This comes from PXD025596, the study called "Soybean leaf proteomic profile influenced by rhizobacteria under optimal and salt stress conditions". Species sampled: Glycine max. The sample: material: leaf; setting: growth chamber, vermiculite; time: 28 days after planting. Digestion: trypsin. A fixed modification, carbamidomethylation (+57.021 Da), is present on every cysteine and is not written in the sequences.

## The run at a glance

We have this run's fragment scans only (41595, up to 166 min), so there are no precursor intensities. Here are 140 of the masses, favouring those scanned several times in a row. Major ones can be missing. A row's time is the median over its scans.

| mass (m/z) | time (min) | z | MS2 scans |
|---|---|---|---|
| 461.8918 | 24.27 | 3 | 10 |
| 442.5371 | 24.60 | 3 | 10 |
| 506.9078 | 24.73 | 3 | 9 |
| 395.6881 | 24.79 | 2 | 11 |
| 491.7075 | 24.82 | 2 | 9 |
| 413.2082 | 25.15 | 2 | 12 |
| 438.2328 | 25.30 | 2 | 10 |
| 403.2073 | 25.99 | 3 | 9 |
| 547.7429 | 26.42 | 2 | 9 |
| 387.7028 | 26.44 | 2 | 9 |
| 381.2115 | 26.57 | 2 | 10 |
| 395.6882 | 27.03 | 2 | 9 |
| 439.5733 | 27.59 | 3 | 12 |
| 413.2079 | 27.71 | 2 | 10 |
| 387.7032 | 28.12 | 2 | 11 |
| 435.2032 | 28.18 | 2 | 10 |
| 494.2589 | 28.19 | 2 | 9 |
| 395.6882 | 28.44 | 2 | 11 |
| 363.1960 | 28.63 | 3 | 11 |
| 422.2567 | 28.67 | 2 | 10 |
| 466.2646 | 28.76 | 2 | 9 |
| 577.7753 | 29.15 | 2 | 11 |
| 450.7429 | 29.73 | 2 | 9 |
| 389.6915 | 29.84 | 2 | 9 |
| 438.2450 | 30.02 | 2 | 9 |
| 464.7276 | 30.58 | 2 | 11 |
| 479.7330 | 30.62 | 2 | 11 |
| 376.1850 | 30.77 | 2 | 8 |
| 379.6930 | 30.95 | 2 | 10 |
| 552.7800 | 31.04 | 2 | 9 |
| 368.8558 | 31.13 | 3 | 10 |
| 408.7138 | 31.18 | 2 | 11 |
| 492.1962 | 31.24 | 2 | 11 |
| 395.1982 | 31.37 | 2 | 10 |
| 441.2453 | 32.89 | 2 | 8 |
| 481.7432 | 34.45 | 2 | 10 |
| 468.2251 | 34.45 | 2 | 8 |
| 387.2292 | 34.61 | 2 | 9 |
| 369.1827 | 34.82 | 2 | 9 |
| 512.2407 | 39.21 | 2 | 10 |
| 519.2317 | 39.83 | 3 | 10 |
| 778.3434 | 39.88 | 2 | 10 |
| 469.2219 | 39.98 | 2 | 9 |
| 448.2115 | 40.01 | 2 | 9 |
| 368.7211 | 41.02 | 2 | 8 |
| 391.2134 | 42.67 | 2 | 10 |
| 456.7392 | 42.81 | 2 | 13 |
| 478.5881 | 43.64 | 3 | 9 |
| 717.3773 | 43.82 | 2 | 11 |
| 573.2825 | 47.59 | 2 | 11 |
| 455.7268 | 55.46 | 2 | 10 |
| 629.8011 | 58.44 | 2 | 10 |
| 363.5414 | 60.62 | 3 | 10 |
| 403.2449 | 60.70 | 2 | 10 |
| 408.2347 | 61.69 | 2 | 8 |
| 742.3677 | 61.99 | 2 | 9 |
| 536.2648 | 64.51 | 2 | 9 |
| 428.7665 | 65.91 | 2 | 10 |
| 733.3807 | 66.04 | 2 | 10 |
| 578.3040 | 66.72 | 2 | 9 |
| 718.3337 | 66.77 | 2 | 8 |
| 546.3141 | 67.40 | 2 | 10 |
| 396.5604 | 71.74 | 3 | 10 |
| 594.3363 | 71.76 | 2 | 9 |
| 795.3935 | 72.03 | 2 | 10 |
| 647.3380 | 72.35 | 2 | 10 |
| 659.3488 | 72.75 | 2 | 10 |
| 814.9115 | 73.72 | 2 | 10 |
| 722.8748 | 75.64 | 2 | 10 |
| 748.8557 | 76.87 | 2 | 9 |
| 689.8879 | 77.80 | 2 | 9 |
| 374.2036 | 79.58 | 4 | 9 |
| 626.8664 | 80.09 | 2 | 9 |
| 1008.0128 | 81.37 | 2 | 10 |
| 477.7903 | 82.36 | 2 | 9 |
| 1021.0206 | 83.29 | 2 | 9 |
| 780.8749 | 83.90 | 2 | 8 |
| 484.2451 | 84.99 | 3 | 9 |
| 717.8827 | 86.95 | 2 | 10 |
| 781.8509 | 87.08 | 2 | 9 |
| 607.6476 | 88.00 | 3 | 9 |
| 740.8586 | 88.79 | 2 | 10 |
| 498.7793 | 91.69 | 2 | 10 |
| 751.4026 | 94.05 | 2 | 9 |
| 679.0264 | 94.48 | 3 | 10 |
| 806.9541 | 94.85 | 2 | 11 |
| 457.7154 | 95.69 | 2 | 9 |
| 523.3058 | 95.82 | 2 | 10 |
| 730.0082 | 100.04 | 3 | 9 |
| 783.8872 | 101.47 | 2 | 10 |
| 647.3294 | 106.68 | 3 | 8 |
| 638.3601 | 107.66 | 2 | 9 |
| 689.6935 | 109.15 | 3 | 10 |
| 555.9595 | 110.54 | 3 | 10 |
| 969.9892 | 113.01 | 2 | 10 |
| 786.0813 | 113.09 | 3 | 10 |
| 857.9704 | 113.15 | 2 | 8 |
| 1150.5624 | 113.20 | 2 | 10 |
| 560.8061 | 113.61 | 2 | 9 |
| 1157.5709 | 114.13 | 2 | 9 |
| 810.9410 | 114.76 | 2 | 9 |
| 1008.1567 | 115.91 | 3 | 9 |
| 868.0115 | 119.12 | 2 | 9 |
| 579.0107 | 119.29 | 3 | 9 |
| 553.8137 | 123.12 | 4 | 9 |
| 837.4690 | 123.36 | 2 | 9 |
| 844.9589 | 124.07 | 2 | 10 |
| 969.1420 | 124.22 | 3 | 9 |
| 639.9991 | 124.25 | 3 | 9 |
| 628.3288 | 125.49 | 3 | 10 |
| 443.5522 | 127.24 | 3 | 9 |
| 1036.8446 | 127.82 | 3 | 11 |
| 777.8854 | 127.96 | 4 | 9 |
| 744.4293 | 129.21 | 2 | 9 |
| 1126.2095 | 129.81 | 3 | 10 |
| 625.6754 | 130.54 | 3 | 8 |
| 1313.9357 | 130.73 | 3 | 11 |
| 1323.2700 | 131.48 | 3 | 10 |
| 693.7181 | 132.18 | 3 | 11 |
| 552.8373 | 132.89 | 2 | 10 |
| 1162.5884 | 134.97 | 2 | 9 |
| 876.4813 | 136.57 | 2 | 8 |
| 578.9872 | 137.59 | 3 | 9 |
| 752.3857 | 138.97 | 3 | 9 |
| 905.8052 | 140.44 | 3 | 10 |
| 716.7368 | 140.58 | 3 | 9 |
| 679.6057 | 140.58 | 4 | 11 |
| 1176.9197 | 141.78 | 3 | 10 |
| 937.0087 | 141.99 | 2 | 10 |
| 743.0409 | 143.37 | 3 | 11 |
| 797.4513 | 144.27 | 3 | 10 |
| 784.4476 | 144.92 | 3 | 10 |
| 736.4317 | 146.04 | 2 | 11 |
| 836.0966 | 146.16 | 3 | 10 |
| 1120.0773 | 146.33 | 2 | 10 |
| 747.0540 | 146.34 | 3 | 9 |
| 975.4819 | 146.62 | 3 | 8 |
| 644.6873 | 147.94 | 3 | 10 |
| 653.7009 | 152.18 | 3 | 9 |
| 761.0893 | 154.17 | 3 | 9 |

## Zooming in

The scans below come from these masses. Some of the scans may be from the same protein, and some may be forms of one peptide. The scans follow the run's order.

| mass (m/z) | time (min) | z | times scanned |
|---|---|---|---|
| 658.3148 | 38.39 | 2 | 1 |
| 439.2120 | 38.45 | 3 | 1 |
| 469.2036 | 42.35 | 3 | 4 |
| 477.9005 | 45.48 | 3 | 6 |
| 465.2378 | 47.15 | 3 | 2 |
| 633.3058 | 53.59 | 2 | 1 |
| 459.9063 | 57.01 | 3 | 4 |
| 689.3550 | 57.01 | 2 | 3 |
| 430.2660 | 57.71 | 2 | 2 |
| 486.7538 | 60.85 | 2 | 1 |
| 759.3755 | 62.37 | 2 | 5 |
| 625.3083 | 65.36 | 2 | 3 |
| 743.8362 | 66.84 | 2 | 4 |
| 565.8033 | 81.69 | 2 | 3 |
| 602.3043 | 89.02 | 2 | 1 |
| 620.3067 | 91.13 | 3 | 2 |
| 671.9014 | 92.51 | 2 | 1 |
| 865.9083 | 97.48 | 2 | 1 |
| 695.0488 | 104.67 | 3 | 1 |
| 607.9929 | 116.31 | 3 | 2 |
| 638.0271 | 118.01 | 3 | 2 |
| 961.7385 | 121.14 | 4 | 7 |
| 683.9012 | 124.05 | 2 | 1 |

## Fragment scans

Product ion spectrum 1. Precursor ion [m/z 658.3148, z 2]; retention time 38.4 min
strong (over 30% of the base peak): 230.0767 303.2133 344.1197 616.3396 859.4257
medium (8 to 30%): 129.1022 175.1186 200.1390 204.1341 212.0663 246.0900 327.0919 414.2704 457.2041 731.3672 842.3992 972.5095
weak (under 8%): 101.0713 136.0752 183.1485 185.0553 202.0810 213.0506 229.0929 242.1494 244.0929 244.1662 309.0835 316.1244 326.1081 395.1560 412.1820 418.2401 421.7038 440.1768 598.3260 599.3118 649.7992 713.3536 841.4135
Labelled peaks:
175.1186 → y1 +R
303.2133 → y2 +K
418.2401 → y3 +D
616.3396 → y5 +PT
731.3672 → y6 +D
859.4257 → y7 +Q
972.5095 → y8 +L
230.0767 → b2 +DN
344.1197 → b3 +N
457.2041 → b4 +L
598.3260 → y5-H2O
599.3118 → y5-NH3
713.3536 → y6-H2O
841.4135 → y7-H2O
842.3992 → y7-NH3
421.7038 → y7-NH3++
212.0663 → b2-H2O
213.0506 → b2-NH3
326.1081 → b3-H2O
327.0919 → b3-NH3
440.1768 → b4-NH3
202.0810 → a2
316.1244 → a3
649.7992 → parent-NH3++
229.0929 → int NN
242.1494 → int LQ
244.0929 → int QD
101.0713 → Imm-Q
Best hit: DNNLQDPTDKR (0.99)
Source protein: DM2 domain-containing protein (LOC100306198, C6SYE2)

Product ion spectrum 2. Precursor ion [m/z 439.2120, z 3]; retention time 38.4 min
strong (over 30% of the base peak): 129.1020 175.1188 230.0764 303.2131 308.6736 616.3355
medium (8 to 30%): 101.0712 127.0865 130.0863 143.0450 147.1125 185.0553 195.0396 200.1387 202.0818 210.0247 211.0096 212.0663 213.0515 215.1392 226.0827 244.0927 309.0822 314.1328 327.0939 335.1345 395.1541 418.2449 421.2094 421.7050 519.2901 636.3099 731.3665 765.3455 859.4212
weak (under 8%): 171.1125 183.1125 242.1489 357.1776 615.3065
The same neutral mass as scan 1, at another charge and at about the same time. Shared peaks include scan 1's b2, y1, y2, y5, y6 and y7.
Labelled peaks:
175.1188 → y1 +R
303.2131 → y2 +K
519.2901 → y4 +TD
616.3355 → y5 +P
308.6736 → y5++
731.3665 → y6 +D
859.4212 → y7 +Q
230.0764 → b2 +DN
357.1776 → y6-H2O++
421.2094 → y7-H2O++
421.7050 → y7-NH3++
212.0663 → b2-H2O
213.0515 → b2-NH3
327.0939 → b3-NH3
202.0818 → a2
242.1489 → int LQ
244.0927 → int QD
314.1328 → int DPT
101.0712 → Imm-Q
Best hit: DNNLQDPTDKR (0.99)
Source protein: DM2 domain-containing protein (LOC100306198, C6SYE2)

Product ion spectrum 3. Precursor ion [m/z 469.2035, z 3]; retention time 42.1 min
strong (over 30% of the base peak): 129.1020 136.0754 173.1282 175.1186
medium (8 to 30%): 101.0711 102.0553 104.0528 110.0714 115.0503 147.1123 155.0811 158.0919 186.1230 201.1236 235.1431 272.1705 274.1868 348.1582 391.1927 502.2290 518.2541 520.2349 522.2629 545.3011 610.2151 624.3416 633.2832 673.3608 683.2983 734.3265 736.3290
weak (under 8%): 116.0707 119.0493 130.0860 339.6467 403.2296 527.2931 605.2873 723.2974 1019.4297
Labelled peaks:
175.1186 → y1 +R
391.1927 → y3 +SE
520.2349 → y4 +E
683.2983 → y5 +Y
115.0503 → b2 +GG
610.2151 → b6
723.2974 → b7 +I
158.0919 → y1-NH3
502.2290 → y4-H2O
102.0553 → Imm-E
110.0714 → Imm-H
136.0754 → Imm-Y
Best hit: GGNDHEIYESER (0.99)
Source protein: Phosphomannomutase (PMM, Q1W376)
Another precursor seems to contribute: EAGKPGMTDDEVR (3+), giving y2 274.1868, y3 403.2296, y4 518.2541, y5 633.2832, y6 734.3265

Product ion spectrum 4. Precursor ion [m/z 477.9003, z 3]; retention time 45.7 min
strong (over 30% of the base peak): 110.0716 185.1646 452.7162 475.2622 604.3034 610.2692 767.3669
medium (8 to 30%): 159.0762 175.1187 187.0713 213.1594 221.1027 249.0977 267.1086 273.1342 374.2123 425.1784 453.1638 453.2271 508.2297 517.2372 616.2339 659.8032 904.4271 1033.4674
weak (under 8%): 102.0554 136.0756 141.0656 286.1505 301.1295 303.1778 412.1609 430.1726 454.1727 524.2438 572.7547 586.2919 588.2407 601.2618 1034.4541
Labelled peaks:
175.1187 → y1 +R
303.1778 → y2 +Q
374.2123 → y3 +A
475.2622 → y4 +T
604.3034 → y5 +E
767.3669 → y6 +Y
904.4271 → y7 +H
452.7162 → y7++
1033.4674 → y8 +E
517.2372 → y8++
610.2692 → y10++ +GE
659.8032 → y11++ +V
213.1594 → b2 +IV
286.1505 → y2-NH3
586.2919 → y5-H2O
508.2297 → y8-H2O++
572.7547 → y9-H2O++
601.2618 → y10-H2O++
185.1646 → a2
159.0762 → int GE-CO
187.0713 → int GE
249.0977 → int EH-H2O
267.1086 → int EH
273.1342 → int HY-CO
301.1295 → int HY
412.1609 → int EHY-H2O
430.1726 → int EHY
102.0554 → Imm-E
110.0716 → Imm-H
136.0756 → Imm-Y
Best hit: IVGEEHYETAQR (0.99)
Source protein: ATP synthase subunit beta, chloroplastic (atpB, Q2PMV0)

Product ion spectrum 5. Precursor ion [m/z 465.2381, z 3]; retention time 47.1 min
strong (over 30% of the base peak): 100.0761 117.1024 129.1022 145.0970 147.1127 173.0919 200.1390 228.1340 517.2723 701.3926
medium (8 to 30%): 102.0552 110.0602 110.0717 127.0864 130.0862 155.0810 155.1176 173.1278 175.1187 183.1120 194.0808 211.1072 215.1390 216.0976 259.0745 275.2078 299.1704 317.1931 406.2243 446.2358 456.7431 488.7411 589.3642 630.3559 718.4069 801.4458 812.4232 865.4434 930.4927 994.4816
Labelled peaks:
147.1127 → y1 +K
275.2078 → y2 +K
589.3642 → y5 +SNL
718.4069 → y6 +E
865.4434 → y7 +M[Oxidation]
994.4816 → y8 +E
173.0919 → b2 +AT
129.1022 → y1-H2O
130.0862 → y1-NH3
801.4458 → y7-CH4SO
930.4927 → y8-CH4SO
488.7411 → y8-H2O++
155.0810 → b2-H2O
145.0970 → a2
102.0552 → Imm-E
Best hit: ATNLEM[Oxidation]ESNLKK (0.99)
Source protein: ATP synthase subunit beta, chloroplastic (atpB, Q2PMV0)
Another precursor seems to contribute: VQALAEAAR (2+), giving y1 175.1187, b2 228.1340, b3 299.1704, y3 317.1931, y4 446.2358, y5 517.2723, y6 630.3559, y7 701.3926

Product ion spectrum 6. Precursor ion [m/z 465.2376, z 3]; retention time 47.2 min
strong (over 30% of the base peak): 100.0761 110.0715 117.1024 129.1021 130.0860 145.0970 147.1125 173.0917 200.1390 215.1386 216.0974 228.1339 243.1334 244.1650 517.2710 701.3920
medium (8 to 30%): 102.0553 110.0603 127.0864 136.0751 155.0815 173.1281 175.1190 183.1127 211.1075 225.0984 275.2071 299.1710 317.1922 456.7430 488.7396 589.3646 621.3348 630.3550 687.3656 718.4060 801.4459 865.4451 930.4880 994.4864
Same precursor as scan 5 and at about the same time. Recurring here: scan 5's b2, y1, y2, y5, y6, y7 and y8.
Labelled peaks:
147.1125 → y1 +K
275.2071 → y2 +K
589.3646 → y5 +SNL
718.4060 → y6 +E
865.4451 → y7 +M[Oxidation]
994.4864 → y8 +E
173.0917 → b2 +AT
129.1021 → y1-H2O
130.0860 → y1-NH3
801.4459 → y7-CH4SO
930.4880 → y8-CH4SO
488.7396 → y8-H2O++
155.0815 → b2-H2O
145.0970 → a2
102.0553 → Imm-E
Best hit: ATNLEM[Oxidation]ESNLKK (0.99)
Source protein: ATP synthase subunit beta, chloroplastic (atpB, Q2PMV0)
Another precursor seems to contribute: VQALAEAAR (2+), giving y1 175.1190, b2 228.1339, b3 299.1710, y3 317.1922, y5 517.2710, y6 630.3550, y7 701.3920

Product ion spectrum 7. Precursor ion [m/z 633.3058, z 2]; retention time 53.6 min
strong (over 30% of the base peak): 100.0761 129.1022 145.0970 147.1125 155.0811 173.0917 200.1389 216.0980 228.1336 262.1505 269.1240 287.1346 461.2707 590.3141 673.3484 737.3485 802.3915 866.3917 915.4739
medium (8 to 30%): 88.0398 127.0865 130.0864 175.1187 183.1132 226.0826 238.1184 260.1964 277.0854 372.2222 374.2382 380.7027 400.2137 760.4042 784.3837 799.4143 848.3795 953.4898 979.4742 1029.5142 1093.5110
Compared with scan 6, this peptide measures about 128.09 Da lighter. Shared peaks include scan 6's b2 and y1. Shifted by that mass: that scan's y5 to 461.2707 (y4 here), y6 to 590.3141 (y5 here), y7 to 737.3485 (y6 here), y8 to 866.3917 (y7 here).
Labelled peaks:
147.1125 → y1 +K
260.1964 → y2 +L
374.2382 → y3 +N
461.2707 → y4 +S
590.3141 → y5 +E
737.3485 → y6 +M[Oxidation]
866.3917 → y7 +E
979.4742 → y8 +L
1093.5110 → y9 +N
173.0917 → b2 +AT
287.1346 → b3 +N
400.2137 → b4 +L
129.1022 → y1-H2O
130.0864 → y1-NH3
673.3484 → y6-CH4SO
802.3915 → y7-CH4SO
848.3795 → y7-H2O
915.4739 → y8-CH4SO
1029.5142 → y9-CH4SO
155.0811 → b2-H2O
269.1240 → b3-H2O
145.0970 → a2
372.2222 → a4
200.1389 → int NL-CO
216.0980 → int TN
228.1336 → int NL
277.0854 → int EM[Oxidation]
Best hit: ATNLEM[Oxidation]ESNLK (0.99)
Source protein: ATP synthase subunit beta, chloroplastic (atpB, Q2PMV0)

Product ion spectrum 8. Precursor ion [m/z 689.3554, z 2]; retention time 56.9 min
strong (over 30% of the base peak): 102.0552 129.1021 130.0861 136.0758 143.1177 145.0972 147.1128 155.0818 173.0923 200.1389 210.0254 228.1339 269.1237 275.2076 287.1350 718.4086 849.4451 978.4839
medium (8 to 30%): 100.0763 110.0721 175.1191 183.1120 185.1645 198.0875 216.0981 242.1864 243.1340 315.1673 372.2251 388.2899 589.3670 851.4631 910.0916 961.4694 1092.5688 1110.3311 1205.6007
Relative to scan 6, this peptide measures about 15.99 Da lighter. Recurring here: scan 6's b2, y1, y2, y5 and y6. Shifted by that mass: scan 6's y7 to 849.4451, y8 to 978.4839.
Labelled peaks:
147.1128 → y1 +K
275.2076 → y2 +K
388.2899 → y3 +L
589.3670 → y5 +SN
718.4086 → y6 +E
849.4451 → y7 +M
978.4839 → y8 +E
173.0923 → b2 +AT
287.1350 → b3 +N
129.1021 → y1-H2O
130.0861 → y1-NH3
961.4694 → y8-NH3
155.0818 → b2-H2O
269.1237 → b3-H2O
145.0972 → a2
198.0875 → int TN-H2O
200.1389 → int NL-CO
216.0981 → int TN
228.1339 → int NL
242.1864 → int LK
243.1340 → int LE
315.1673 → int SNL
102.0552 → Imm-E
Best hit: ATNLEMESNLKK (0.99)
Source protein: ATP synthase subunit beta, chloroplastic (atpB, Q2PMV0)

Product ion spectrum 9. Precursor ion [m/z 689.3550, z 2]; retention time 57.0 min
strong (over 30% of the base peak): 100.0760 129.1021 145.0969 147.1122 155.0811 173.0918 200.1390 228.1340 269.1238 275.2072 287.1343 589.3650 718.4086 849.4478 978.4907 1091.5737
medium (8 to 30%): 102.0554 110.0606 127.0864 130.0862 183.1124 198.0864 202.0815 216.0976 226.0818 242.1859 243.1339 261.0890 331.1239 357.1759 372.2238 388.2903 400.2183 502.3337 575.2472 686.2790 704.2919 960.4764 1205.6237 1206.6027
Same precursor as scan 8 and at about the same time. Recurring here: that scan's b3, y1, y2, y3, y5, y6, y7 and y8.
Labelled peaks:
147.1122 → y1 +K
275.2072 → y2 +K
388.2903 → y3 +L
502.3337 → y4 +N
589.3650 → y5 +S
718.4086 → y6 +E
849.4478 → y7 +M
978.4907 → y8 +E
1091.5737 → y9 +L
1205.6237 → y10 +N
173.0918 → b2 +AT
287.1343 → b3 +N
400.2183 → b4 +L
129.1021 → y1-H2O
130.0862 → y1-NH3
960.4764 → y8-H2O
155.0811 → b2-H2O
269.1238 → b3-H2O
145.0969 → a2
372.2238 → a4
198.0864 → int TN-H2O
200.1390 → int NL-CO
202.0815 → int SN
216.0976 → int TN
228.1340 → int NL
242.1859 → int LK
243.1339 → int LE
261.0890 → int EM
331.1239 → int ESN
357.1759 → int NLE
102.0554 → Imm-E
Best hit: ATNLEMESNLKK (0.99)
Source protein: ATP synthase subunit beta, chloroplastic (atpB, Q2PMV0)

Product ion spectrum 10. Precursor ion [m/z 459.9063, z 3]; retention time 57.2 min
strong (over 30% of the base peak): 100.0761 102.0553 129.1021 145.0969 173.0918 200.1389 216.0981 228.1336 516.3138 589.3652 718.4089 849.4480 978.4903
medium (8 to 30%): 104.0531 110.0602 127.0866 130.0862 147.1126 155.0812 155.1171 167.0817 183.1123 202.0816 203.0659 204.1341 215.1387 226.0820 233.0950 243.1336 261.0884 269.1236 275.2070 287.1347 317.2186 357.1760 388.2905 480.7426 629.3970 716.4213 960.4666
Same neutral mass as scan 8, at another charge and at about the same time. Shared peaks include that scan's b3, y1, y2, y3, y5, y6, y7 and y8.
Labelled peaks:
147.1126 → y1 +K
275.2070 → y2 +K
388.2905 → y3 +L
589.3652 → y5 +SN
718.4089 → y6 +E
849.4480 → y7 +M
978.4903 → y8 +E
173.0918 → b2 +AT
287.1347 → b3 +N
129.1021 → y1-H2O
130.0862 → y1-NH3
480.7426 → y8-H2O++
155.0812 → b2-H2O
269.1236 → b3-H2O
145.0969 → a2
200.1389 → int NL-CO
202.0816 → int SN
215.1387 → int LE-CO
216.0981 → int TN
228.1336 → int NL
233.0950 → int EM-CO
243.1336 → int LE
261.0884 → int EM
357.1760 → int NLE
102.0553 → Imm-E
104.0531 → Imm-M
Best hit: ATNLEMESNLKK (0.99)
Source protein: ATP synthase subunit beta, chloroplastic (atpB, Q2PMV0)

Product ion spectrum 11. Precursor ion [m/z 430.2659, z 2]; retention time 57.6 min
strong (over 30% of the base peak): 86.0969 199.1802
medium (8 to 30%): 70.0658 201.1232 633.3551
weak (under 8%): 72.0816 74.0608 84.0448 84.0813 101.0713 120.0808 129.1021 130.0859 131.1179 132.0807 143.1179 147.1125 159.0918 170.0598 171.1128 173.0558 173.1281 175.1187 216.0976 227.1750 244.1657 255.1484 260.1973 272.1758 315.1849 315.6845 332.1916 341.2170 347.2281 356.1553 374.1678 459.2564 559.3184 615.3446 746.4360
Labelled peaks:
147.1125 → y1 +K
260.1973 → y2 +L
347.2281 → y3 +S
633.3551 → y6 +GTQ
746.4360 → y7 +I
227.1750 → b2 +LI
129.1021 → y1-H2O
130.0859 → y1-NH3
615.3446 → y6-H2O
199.1802 → a2
143.1179 → int IG-CO
171.1128 → int IG
173.1281 → int SL-CO
201.1232 → int SL
216.0976 → int QS
374.1678 → int GTQS
74.0608 → Imm-T
84.0448 → Imm-Q-NH3
84.0813 → Imm-K-NH3
86.0969 → Imm-L/I
101.0713 → Imm-Q
Best hit: LIGTQSLK (0.98)
Source protein: Phosphomannomutase (PMM, Q1W376)

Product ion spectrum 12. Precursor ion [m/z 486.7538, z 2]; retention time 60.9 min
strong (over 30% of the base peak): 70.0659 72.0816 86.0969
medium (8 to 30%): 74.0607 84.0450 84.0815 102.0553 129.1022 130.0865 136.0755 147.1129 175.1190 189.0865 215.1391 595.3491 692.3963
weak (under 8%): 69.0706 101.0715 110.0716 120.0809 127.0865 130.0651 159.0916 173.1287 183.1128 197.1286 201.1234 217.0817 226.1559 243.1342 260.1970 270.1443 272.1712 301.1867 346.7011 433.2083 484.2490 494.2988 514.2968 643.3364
Labelled peaks:
175.1190 → y1 +R
272.1712 → y2 +P
514.2968 → y4 +IE
643.3364 → y5 +E
217.0817 → b2 +SE
189.0865 → a2
215.1391 → int EL-CO
243.1342 → int EL
70.0659 → Imm-P
84.0450 → Imm-E-H2O
86.0969 → Imm-L/I
102.0553 → Imm-E
Best hit: SELEIEPR (0.98)
Source protein: Dolichyl-diphosphooligosaccharide--protein glycosyltransferase subunit 1 (LOC100814638, I1LD03)

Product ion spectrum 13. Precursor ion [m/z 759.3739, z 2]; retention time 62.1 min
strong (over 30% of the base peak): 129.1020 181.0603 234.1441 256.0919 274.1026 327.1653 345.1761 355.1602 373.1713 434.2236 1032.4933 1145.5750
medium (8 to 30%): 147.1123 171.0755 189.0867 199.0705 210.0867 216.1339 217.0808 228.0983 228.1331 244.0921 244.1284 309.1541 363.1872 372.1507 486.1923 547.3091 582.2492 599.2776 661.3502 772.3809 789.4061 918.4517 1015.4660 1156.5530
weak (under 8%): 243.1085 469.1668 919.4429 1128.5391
Labelled peaks:
147.1123 → y1 +K
234.1441 → y2 +S
363.1872 → y3 +E
434.2236 → y4 +A
547.3091 → y5 +I
661.3502 → y6 +N
789.4061 → y7 +Q
918.4517 → y8 +E
1032.4933 → y9 +N
1145.5750 → y10 +I
217.0808 → b2 +ES
274.1026 → b3 +G
373.1713 → b4 +V
129.1020 → y1-H2O
216.1339 → y2-H2O
345.1761 → y3-H2O
772.3809 → y7-NH3
1015.4660 → y9-NH3
199.0705 → b2-H2O
256.0919 → b3-H2O
355.1602 → b4-H2O
189.0867 → a2
228.1331 → int IN
243.1085 → int QN
244.0921 → int NE
244.1284 → int SGV
372.1507 → int NEQ
486.1923 → int NEQN
Best hit: ESGVINEQNIAESK (0.99)
Source protein: ATP synthase subunit beta, chloroplastic (atpB, Q2PMV0)

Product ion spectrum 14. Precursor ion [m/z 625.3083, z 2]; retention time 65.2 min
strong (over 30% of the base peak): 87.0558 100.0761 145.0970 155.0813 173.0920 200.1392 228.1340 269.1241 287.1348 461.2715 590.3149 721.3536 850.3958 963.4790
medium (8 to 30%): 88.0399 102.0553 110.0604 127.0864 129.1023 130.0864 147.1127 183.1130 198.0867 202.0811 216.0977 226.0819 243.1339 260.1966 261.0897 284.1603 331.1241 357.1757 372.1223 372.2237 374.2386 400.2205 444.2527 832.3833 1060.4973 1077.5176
Compared with scan 7, the neutral mass is about 15.99 Da lighter. The peaks in common include that scan's b2, b3, b4, y1, y2, y3, y4 and y5. Moved by the same mass: that scan's y6 to 721.3536, y7 to 850.3958, y8 to 963.4790, y9 to 1077.5176.
Labelled peaks:
147.1127 → y1 +K
260.1966 → y2 +L
374.2386 → y3 +N
461.2715 → y4 +S
590.3149 → y5 +E
721.3536 → y6 +M
850.3958 → y7 +E
963.4790 → y8 +L
1077.5176 → y9 +N
173.0920 → b2 +AT
287.1348 → b3 +N
400.2205 → b4 +L
129.1023 → y1-H2O
130.0864 → y1-NH3
832.3833 → y7-H2O
1060.4973 → y9-NH3
155.0813 → b2-H2O
269.1241 → b3-H2O
145.0970 → a2
372.2237 → a4
198.0867 → int TN-H2O
200.1392 → int NL-CO
202.0811 → int SN
216.0977 → int TN
228.1340 → int NL
243.1339 → int LE
261.0897 → int EM
331.1241 → int ESN
357.1757 → int NLE
87.0558 → Imm-N
102.0553 → Imm-E
Best hit: ATNLEMESNLK (0.99)
Source protein: ATP synthase subunit beta, chloroplastic (atpB, Q2PMV0)

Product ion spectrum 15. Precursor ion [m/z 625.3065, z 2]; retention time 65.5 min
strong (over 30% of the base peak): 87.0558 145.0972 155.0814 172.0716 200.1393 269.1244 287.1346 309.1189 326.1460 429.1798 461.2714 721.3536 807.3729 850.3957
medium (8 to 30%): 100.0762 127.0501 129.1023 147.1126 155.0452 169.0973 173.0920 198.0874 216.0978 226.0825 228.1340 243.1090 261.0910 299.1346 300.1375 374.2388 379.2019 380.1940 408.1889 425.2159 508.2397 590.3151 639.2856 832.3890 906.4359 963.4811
The same precursor as scan 14 and at about the same time. Shared peaks include that scan's b3, y1, y3, y4, y5, y6, y7 and y8.
Labelled peaks:
147.1126 → y1 +K
374.2388 → y3 +NL
461.2714 → y4 +S
590.3151 → y5 +E
721.3536 → y6 +M
850.3957 → y7 +E
963.4811 → y8 +L
173.0920 → b2 +AT
287.1346 → b3 +N
129.1023 → y1-H2O
832.3890 → y7-H2O
155.0814 → b2-H2O
269.1244 → b3-H2O
145.0972 → a2
87.0558 → Imm-N
Best hit: ATNLEMESNLK (0.99)
Source protein: ATP synthase subunit beta, chloroplastic (atpB, Q2PMV0)
Another precursor seems to contribute: GNATVPAMEMTK (2+), giving b2 172.0716, b3 243.1090, y3 379.2019, y4 508.2397, y5 639.2856, y7 807.3729, y8 906.4359

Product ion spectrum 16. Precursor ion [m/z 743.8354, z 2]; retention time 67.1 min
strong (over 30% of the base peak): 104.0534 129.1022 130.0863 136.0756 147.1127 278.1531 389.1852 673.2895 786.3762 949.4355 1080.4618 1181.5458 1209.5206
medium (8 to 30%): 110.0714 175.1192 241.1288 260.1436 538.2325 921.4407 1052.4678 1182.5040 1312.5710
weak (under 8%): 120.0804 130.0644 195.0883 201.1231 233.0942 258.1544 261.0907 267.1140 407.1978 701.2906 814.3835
Labelled peaks:
147.1127 → y1 +K
278.1531 → y2 +M
407.1978 → y3 +E
538.2325 → y4 +M
701.2906 → y5 +Y
814.3835 → y6 +L
258.1544 → b2 +TR
673.2895 → b6
786.3762 → b7 +L
949.4355 → b8 +Y
1080.4618 → b9 +M
1209.5206 → b10 +E
129.1022 → y1-H2O
130.0863 → y1-NH3
260.1436 → y2-H2O
389.1852 → y3-H2O
241.1288 → b2-NH3
921.4407 → a8
233.0942 → int ME-CO
261.0907 → int ME
104.0534 → Imm-M
136.0756 → Imm-Y
Best hit: TREGNDLYMEMK (0.99)
Source protein: ATP synthase subunit beta, chloroplastic (atpB, Q2PMV0)

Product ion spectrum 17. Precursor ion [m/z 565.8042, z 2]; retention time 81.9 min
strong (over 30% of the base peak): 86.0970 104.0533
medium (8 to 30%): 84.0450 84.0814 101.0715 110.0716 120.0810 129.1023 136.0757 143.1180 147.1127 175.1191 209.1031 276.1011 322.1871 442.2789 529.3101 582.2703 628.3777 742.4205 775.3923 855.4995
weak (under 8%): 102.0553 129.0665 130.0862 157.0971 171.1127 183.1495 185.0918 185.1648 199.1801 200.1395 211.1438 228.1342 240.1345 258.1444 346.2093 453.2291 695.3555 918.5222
Labelled peaks:
175.1191 → y1 +R
442.2789 → y4 +PIG
529.3101 → y5 +S
628.3777 → y6 +V
742.4205 → y7 +N
855.4995 → y8 +L
276.1011 → b3 +SGM
143.1180 → int IG-CO
157.0971 → int SP-CO
171.1127 → int IG
183.1495 → int PI-CO
185.0918 → int SP
200.1395 → int LN-CO
211.1438 → int PI
228.1342 → int LN
86.0970 → Imm-L/I
104.0533 → Imm-M
Best hit: SGMLNVSPIGR (0.99)
Source protein: Phosphomannomutase (PMM, Q1W376)

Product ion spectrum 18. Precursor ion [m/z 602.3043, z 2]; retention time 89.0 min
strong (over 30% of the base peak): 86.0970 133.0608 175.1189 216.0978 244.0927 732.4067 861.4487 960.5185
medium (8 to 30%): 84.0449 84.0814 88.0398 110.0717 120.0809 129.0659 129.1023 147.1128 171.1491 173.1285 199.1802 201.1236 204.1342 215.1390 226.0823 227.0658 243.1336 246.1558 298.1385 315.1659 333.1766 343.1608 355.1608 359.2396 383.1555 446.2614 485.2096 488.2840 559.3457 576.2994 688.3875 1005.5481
Labelled peaks:
175.1189 → y1 +R
246.1558 → y2 +A
359.2396 → y3 +I
488.2840 → y4 +E
732.4067 → y6 +ML
861.4487 → y7 +E
960.5185 → y8 +V
244.0927 → b2 +DQ
343.1608 → b3 +V
226.0823 → b2-H2O
227.0658 → b2-NH3
88.0398 → a1
216.0978 → a2
315.1659 → a3
215.1390 → int LE-CO
243.1336 → int LE
84.0449 → Imm-E-H2O
86.0970 → Imm-L/I
Best hit: DQVEMLEIAR (0.99)
Source protein: DM2 domain-containing protein (LOC100306198, C6SYE2)

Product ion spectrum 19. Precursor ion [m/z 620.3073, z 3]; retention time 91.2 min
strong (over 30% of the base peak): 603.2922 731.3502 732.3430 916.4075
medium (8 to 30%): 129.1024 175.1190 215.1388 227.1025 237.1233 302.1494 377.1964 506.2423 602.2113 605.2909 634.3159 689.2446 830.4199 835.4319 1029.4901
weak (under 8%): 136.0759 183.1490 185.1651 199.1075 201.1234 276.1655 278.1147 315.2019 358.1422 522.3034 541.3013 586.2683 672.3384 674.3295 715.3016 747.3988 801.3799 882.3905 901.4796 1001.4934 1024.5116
Labelled peaks:
175.1190 → y1 +R
377.1964 → y3 +MA
506.2423 → y4 +E
603.2922 → y5 +P
302.1494 → y5++
674.3295 → y6 +A
731.3502 → y7 +G
830.4199 → y8 +V
315.2019 → b3 +KVS
541.3013 → b5 +PE
672.3384 → b6 +M
801.3799 → b7 +E
916.4075 → b8 +D
1029.4901 → b9 +L
586.2683 → y5-NH3
1001.4934 → a9
199.1075 → int PE-CO
227.1025 → int PE
358.1422 → int PEM
602.2113 → int PEMED
715.3016 → int PEMEDL
Best hit: KVSPEMEDLVGAPEMAR (0.99)
Source protein: DM2 domain-containing protein (LOC100306198, C6SYE2)

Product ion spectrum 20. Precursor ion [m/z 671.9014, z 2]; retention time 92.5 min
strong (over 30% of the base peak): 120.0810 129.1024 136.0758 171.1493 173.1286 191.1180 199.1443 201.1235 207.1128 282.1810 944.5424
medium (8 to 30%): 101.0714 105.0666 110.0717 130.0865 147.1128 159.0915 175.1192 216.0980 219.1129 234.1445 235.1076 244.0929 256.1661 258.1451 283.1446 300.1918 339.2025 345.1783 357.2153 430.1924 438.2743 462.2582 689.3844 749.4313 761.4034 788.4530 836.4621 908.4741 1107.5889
Labelled peaks:
147.1128 → y1 +K
689.3844 → y7
788.4530 → y8 +V
944.5424 → y10 +GV
199.1443 → b2 +VV
300.1918 → b3 +T
129.1024 → y1-H2O
130.0865 → y1-NH3
282.1810 → b3-H2O
438.2743 → b5-H2O
171.1493 → a2
256.1661 → int VGV
258.1451 → int TVG
357.2153 → int VTVG
Best hit: VVTVGVVGGSDLIK (0.90)
Source protein: Phosphomannomutase (PMM, Q1W376)

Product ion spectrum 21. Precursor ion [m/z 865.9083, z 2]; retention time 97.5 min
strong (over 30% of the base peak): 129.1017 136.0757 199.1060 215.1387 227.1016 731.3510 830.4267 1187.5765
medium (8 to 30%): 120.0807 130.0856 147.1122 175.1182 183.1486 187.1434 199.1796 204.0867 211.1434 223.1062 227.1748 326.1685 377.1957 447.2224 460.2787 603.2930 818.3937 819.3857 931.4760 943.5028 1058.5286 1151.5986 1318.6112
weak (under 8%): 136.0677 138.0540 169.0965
Against scan 19, the neutral mass is about 128.10 Da lighter. The peaks in common include scan 19's y1, y3, y5, y7 and y8.
Labelled peaks:
175.1182 → y1 +R
377.1957 → y3 +MA
603.2930 → y5 +PE
731.3510 → y7 +GA
830.4267 → y8 +V
943.5028 → y9 +L
1058.5286 → y10 +D
1187.5765 → y11 +E
1318.6112 → y12 +M
169.0965 → b2-H2O
Best hit: VSPEMEDLVGAPEMAR (0.99)
Source protein: DM2 domain-containing protein (LOC100306198, C6SYE2)

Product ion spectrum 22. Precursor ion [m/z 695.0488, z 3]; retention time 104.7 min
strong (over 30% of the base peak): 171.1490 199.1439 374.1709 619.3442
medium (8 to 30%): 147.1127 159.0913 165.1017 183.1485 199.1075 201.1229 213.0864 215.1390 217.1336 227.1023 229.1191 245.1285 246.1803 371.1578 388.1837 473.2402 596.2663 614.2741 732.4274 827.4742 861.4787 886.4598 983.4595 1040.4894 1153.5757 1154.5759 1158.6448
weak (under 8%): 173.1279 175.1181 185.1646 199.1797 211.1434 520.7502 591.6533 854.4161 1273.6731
Labelled peaks:
147.1127 → y1 +K
246.1803 → y2 +V
619.3442 → y5 +PFE
732.4274 → y6 +I
861.4787 → y7 +E
1158.6448 → y10 +PTV
1273.6731 → y11 +D
886.4598 → y16++
199.1439 → b2 +VV
171.1490 → a2
173.1279 → int TV-CO
183.1485 → int LP-CO
199.1075 → int PT
201.1229 → int TV
211.1434 → int LP
213.0864 → int DP
217.1336 → int PF-CO
227.1023 → int PE
229.1191 → int VE
245.1285 → int PF
371.1578 → int PEGS
374.1709 → int PFE
388.1837 → int GSKD
473.2402 → int PFEV
614.2741 → int PEGSKD
Best hit: VVLPEGSKDPTVEIPFEVK (0.99)
Source protein: Dolichyl-diphosphooligosaccharide--protein glycosyltransferase subunit 1 (LOC100814638, I1LD03)

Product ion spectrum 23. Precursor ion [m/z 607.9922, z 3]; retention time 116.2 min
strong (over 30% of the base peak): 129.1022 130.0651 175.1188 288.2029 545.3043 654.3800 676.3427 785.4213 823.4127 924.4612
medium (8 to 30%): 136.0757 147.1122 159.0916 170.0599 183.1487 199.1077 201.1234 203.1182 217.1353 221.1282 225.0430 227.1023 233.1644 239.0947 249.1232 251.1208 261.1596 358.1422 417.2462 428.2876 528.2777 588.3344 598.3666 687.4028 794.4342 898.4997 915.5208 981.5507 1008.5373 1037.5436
Labelled peaks:
175.1188 → y1 +R
288.2029 → y2 +L
417.2462 → y3 +E
545.3043 → y4 +Q
676.3427 → y5 +M
823.4127 → y6 +F
924.4612 → y7 +T
1037.5436 → y8 +L
428.2876 → b4
654.3800 → b6 +PE
785.4213 → b7 +M
898.4997 → b8 +L
528.2777 → y4-NH3
981.5507 → b9-H2O
199.1077 → int TP
201.1234 → int VT
221.1282 → int TF-CO
227.1023 → int PE
249.1232 → int TF
358.1422 → int PEM
Best hit: KVVTPEMLTFMQELR (0.99)
Source protein: Phosphomannomutase (PMM, Q1W376)

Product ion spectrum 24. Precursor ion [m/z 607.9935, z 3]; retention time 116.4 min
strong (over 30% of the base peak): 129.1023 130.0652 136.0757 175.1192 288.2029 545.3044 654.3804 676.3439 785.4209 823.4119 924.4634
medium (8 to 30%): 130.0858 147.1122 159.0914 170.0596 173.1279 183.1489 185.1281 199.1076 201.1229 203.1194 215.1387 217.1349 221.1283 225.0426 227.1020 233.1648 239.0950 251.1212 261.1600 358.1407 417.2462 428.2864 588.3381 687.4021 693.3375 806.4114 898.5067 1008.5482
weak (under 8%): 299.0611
The same precursor as scan 23 and at about the same time. Shared peaks include that scan's b8, y1, y2, y3, y4, y5, y6 and y7.
Labelled peaks:
175.1192 → y1 +R
288.2029 → y2 +L
417.2462 → y3 +E
545.3044 → y4 +Q
676.3439 → y5 +M
823.4119 → y6 +F
924.4634 → y7 +T
428.2864 → b4
654.3804 → b6 +PE
785.4209 → b7 +M
898.5067 → b8 +L
173.1279 → int VT-CO
199.1076 → int TP
201.1229 → int VT
215.1387 → int LT
227.1020 → int PE
358.1407 → int PEM
Best hit: KVVTPEMLTFMQELR (0.99)
Source protein: Phosphomannomutase (PMM, Q1W376)

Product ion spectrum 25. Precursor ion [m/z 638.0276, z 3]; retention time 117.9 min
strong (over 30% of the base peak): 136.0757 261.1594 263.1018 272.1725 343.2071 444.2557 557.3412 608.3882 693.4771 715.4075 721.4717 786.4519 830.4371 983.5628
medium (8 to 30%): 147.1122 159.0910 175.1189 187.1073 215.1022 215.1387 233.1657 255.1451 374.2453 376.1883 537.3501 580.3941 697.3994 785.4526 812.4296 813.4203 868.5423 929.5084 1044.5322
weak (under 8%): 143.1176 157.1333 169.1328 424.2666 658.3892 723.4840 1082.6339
Labelled peaks:
175.1189 → y1 +R
272.1725 → y2 +P
343.2071 → y3 +A
444.2557 → y4 +T
557.3412 → y5 +L
658.3892 → y6 +T
715.4075 → y7 +G
830.4371 → y8 +D
929.5084 → y9 +V
1044.5322 → y10 +D
424.2666 → b4
537.3501 → b5 +I
608.3882 → b6 +A
721.4717 → b7 +L
868.5423 → b8 +F
983.5628 → b9 +D
1082.6339 → b10 +V
255.1451 → y2-NH3
697.3994 → y7-H2O
812.4296 → y8-H2O
580.3941 → a6
693.4771 → a7
187.1073 → int DV-CO
215.1022 → int DV
215.1387 → int TL
233.1657 → int LF-CO
261.1594 → int LF
263.1018 → int FD
376.1883 → int LFD
Best hit: RPGLIALFDVDGTLTAPR (0.99)
Source protein: Phosphomannomutase (PMM, Q1W376)

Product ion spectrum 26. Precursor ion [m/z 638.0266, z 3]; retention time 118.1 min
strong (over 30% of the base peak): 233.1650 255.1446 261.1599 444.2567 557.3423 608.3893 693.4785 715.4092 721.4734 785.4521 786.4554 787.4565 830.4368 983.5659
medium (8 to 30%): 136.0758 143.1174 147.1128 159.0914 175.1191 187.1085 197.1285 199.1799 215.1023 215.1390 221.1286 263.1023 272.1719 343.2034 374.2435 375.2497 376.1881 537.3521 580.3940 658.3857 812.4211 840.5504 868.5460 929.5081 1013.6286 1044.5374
The same precursor as scan 25 and at about the same time. The peaks in common include scan 25's y2, y4, y5, y6, y7, y8, y9 and y10.
Labelled peaks:
175.1191 → y1 +R
272.1719 → y2 +P
444.2567 → y4 +TA
557.3423 → y5 +L
658.3857 → y6 +T
715.4092 → y7 +G
830.4368 → y8 +D
929.5081 → y9 +V
1044.5374 → y10 +D
537.3521 → b5
608.3893 → b6 +A
721.4734 → b7 +L
868.5460 → b8 +F
983.5659 → b9 +D
255.1446 → y2-NH3
812.4211 → y8-H2O
580.3940 → a6
693.4785 → a7
840.5504 → a8
187.1085 → int DV-CO
197.1285 → int TL-H2O
215.1023 → int DV
215.1390 → int TL
233.1650 → int LF-CO
261.1599 → int LF
263.1023 → int FD
376.1881 → int LFD
Best hit: RPGLIALFDVDGTLTAPR (0.99)
Source protein: Phosphomannomutase (PMM, Q1W376)

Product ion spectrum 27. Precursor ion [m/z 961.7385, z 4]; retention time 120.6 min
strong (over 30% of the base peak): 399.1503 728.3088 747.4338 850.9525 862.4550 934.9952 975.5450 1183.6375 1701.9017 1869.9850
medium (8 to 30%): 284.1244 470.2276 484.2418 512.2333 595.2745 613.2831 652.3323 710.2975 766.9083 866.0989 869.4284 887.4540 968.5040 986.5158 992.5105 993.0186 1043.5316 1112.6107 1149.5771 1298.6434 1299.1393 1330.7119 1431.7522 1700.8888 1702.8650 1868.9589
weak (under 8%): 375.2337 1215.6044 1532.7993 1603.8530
Labelled peaks:
375.2337 → y3 +LSR
747.4338 → y7
862.4550 → y8 +D
975.5450 → y9 +L
1112.6107 → y10 +H
1183.6375 → y11 +A
1330.7119 → y12 +F
1431.7522 → y13 +T
1532.7993 → y14 +T
766.9083 → y14++
1603.8530 → y15 +A
1700.8888 → y16 +P
850.9525 → y16++
1868.9589 → y18 +PA
934.9952 → y18++
992.5105 → y19++ +D
1298.6434 → y25++
866.0989 → y25+++
887.4540 → b9
986.5158 → b10 +V
1149.5771 → b11 +Y
470.2276 → b5-H2O
869.4284 → b9-H2O
968.5040 → b10-H2O
284.1244 → int PAD
399.1503 → int PADD
512.2333 → int PADDL
613.2831 → int PADDLT
993.0186 → y19++ 13C
1299.1393 → y25++ 13C
1701.9017 → y16 13C
Best hit: EGSITSIQAVYVPADDLTDPAPATTFAHLDATTVLSR (0.90)
Source protein: ATP synthase subunit beta, chloroplastic (atpB, Q2PMV0)

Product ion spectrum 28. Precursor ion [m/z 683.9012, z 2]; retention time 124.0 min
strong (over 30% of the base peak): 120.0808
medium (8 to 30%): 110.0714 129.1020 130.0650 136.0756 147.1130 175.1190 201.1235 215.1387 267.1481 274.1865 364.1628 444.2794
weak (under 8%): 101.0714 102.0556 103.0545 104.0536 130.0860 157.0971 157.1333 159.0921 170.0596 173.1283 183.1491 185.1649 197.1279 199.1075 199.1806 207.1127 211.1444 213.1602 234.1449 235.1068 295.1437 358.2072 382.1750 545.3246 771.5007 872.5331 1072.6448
Labelled peaks:
147.1130 → y1 +K
234.1449 → y2 +S
444.2794 → y4 +PL
545.3246 → y5 +T
771.5007 → y7 +LL
872.5331 → y8 +T
1072.6448 → y10 +SI
295.1437 → b2 +FF
382.1750 → b3 +S
129.1020 → y1-H2O
130.0860 → y1-NH3
364.1628 → b3-H2O
267.1481 → a2
173.1283 → int SI-CO
183.1491 → int PL-CO
197.1279 → int IT-H2O
199.1075 → int TP
201.1235 → int SI
207.1127 → int FS-CO
211.1444 → int PL
215.1387 → int IT
235.1068 → int FS
120.0808 → Imm-F
Best hit: FFSITLLTPLSK (0.99)
Source protein: Dolichyl-diphosphooligosaccharide--protein glycosyltransferase subunit 1 (LOC100814638, I1LD03)

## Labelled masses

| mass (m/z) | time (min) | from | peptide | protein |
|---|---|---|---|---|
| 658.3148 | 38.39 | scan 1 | DNNLQDPTDKR | DM2 domain-containing protein (C6SYE2) |
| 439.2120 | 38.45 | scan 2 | DNNLQDPTDKR | DM2 domain-containing protein (C6SYE2) |
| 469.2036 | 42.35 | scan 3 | GGNDHEIYESER | PMM |
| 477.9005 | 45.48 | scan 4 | IVGEEHYETAQR | atpB |
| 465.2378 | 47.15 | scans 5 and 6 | ATNLEM[Oxidation]ESNLKK | atpB |
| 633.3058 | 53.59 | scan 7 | ATNLEM[Oxidation]ESNLK | atpB |
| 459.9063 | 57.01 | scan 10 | ATNLEMESNLKK | atpB |
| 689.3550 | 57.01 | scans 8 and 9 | ATNLEMESNLKK | atpB |
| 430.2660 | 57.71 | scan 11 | LIGTQSLK | PMM |
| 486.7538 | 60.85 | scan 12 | SELEIEPR | Dolichyl-diphosphooligosaccharide--protein glycosyltransferase subunit 1 (I1LD03) |
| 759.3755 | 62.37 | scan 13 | ESGVINEQNIAESK | atpB |
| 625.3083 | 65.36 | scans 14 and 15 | ATNLEMESNLK | atpB |
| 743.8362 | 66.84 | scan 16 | TREGNDLYMEMK | atpB |
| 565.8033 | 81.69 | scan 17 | SGMLNVSPIGR | PMM |
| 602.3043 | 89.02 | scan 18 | DQVEMLEIAR | DM2 domain-containing protein (C6SYE2) |
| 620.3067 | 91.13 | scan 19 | KVSPEMEDLVGAPEMAR | DM2 domain-containing protein (C6SYE2) |
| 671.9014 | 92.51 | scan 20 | VVTVGVVGGSDLIK | PMM |
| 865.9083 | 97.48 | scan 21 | VSPEMEDLVGAPEMAR | DM2 domain-containing protein (C6SYE2) |
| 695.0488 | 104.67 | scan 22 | VVLPEGSKDPTVEIPFEVK | Dolichyl-diphosphooligosaccharide--protein glycosyltransferase subunit 1 (I1LD03) |
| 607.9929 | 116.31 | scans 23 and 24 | KVVTPEMLTFMQELR | PMM |
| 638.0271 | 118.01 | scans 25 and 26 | RPGLIALFDVDGTLTAPR | PMM |
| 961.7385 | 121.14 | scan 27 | EGSITSIQAVYVPADDLTDPAPATTFAHLDATTVLSR | atpB |
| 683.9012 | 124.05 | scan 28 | FFSITLLTPLSK | Dolichyl-diphosphooligosaccharide--protein glycosyltransferase subunit 1 (I1LD03) |

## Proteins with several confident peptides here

- Scans 1, 2, 18, 19 and 21: 4 peptides of DM2 domain-containing protein (LOC100306198, C6SYE2). These scans cover residues 71-87, 100-110 and 126-135 of its 148 residues.
- Scans 3, 11, 17, 20, 23, 24, 25 and 26: 6 peptides of Phosphomannomutase (PMM, Q1W376). These scans cover residues 5-37, 39-52, 82-89, 125-135 and 213-224 of its 247 residues.
- Scans 4, 5, 6, 7, 8, 9, 10, 13, 14, 15, 16 and 27: 6 peptides of ATP synthase subunit beta, chloroplastic (atpB, Q2PMV0). These scans cover residues 206-231, 318-354, 379-390 and 487-498 of its 498 residues.
- Scans 12, 22 and 28: 3 peptides of Dolichyl-diphosphooligosaccharide--protein glycosyltransferase subunit 1 (LOC100814638, I1LD03). These scans cover residues 116-127, 317-324 and 377-395 of its 469 residues.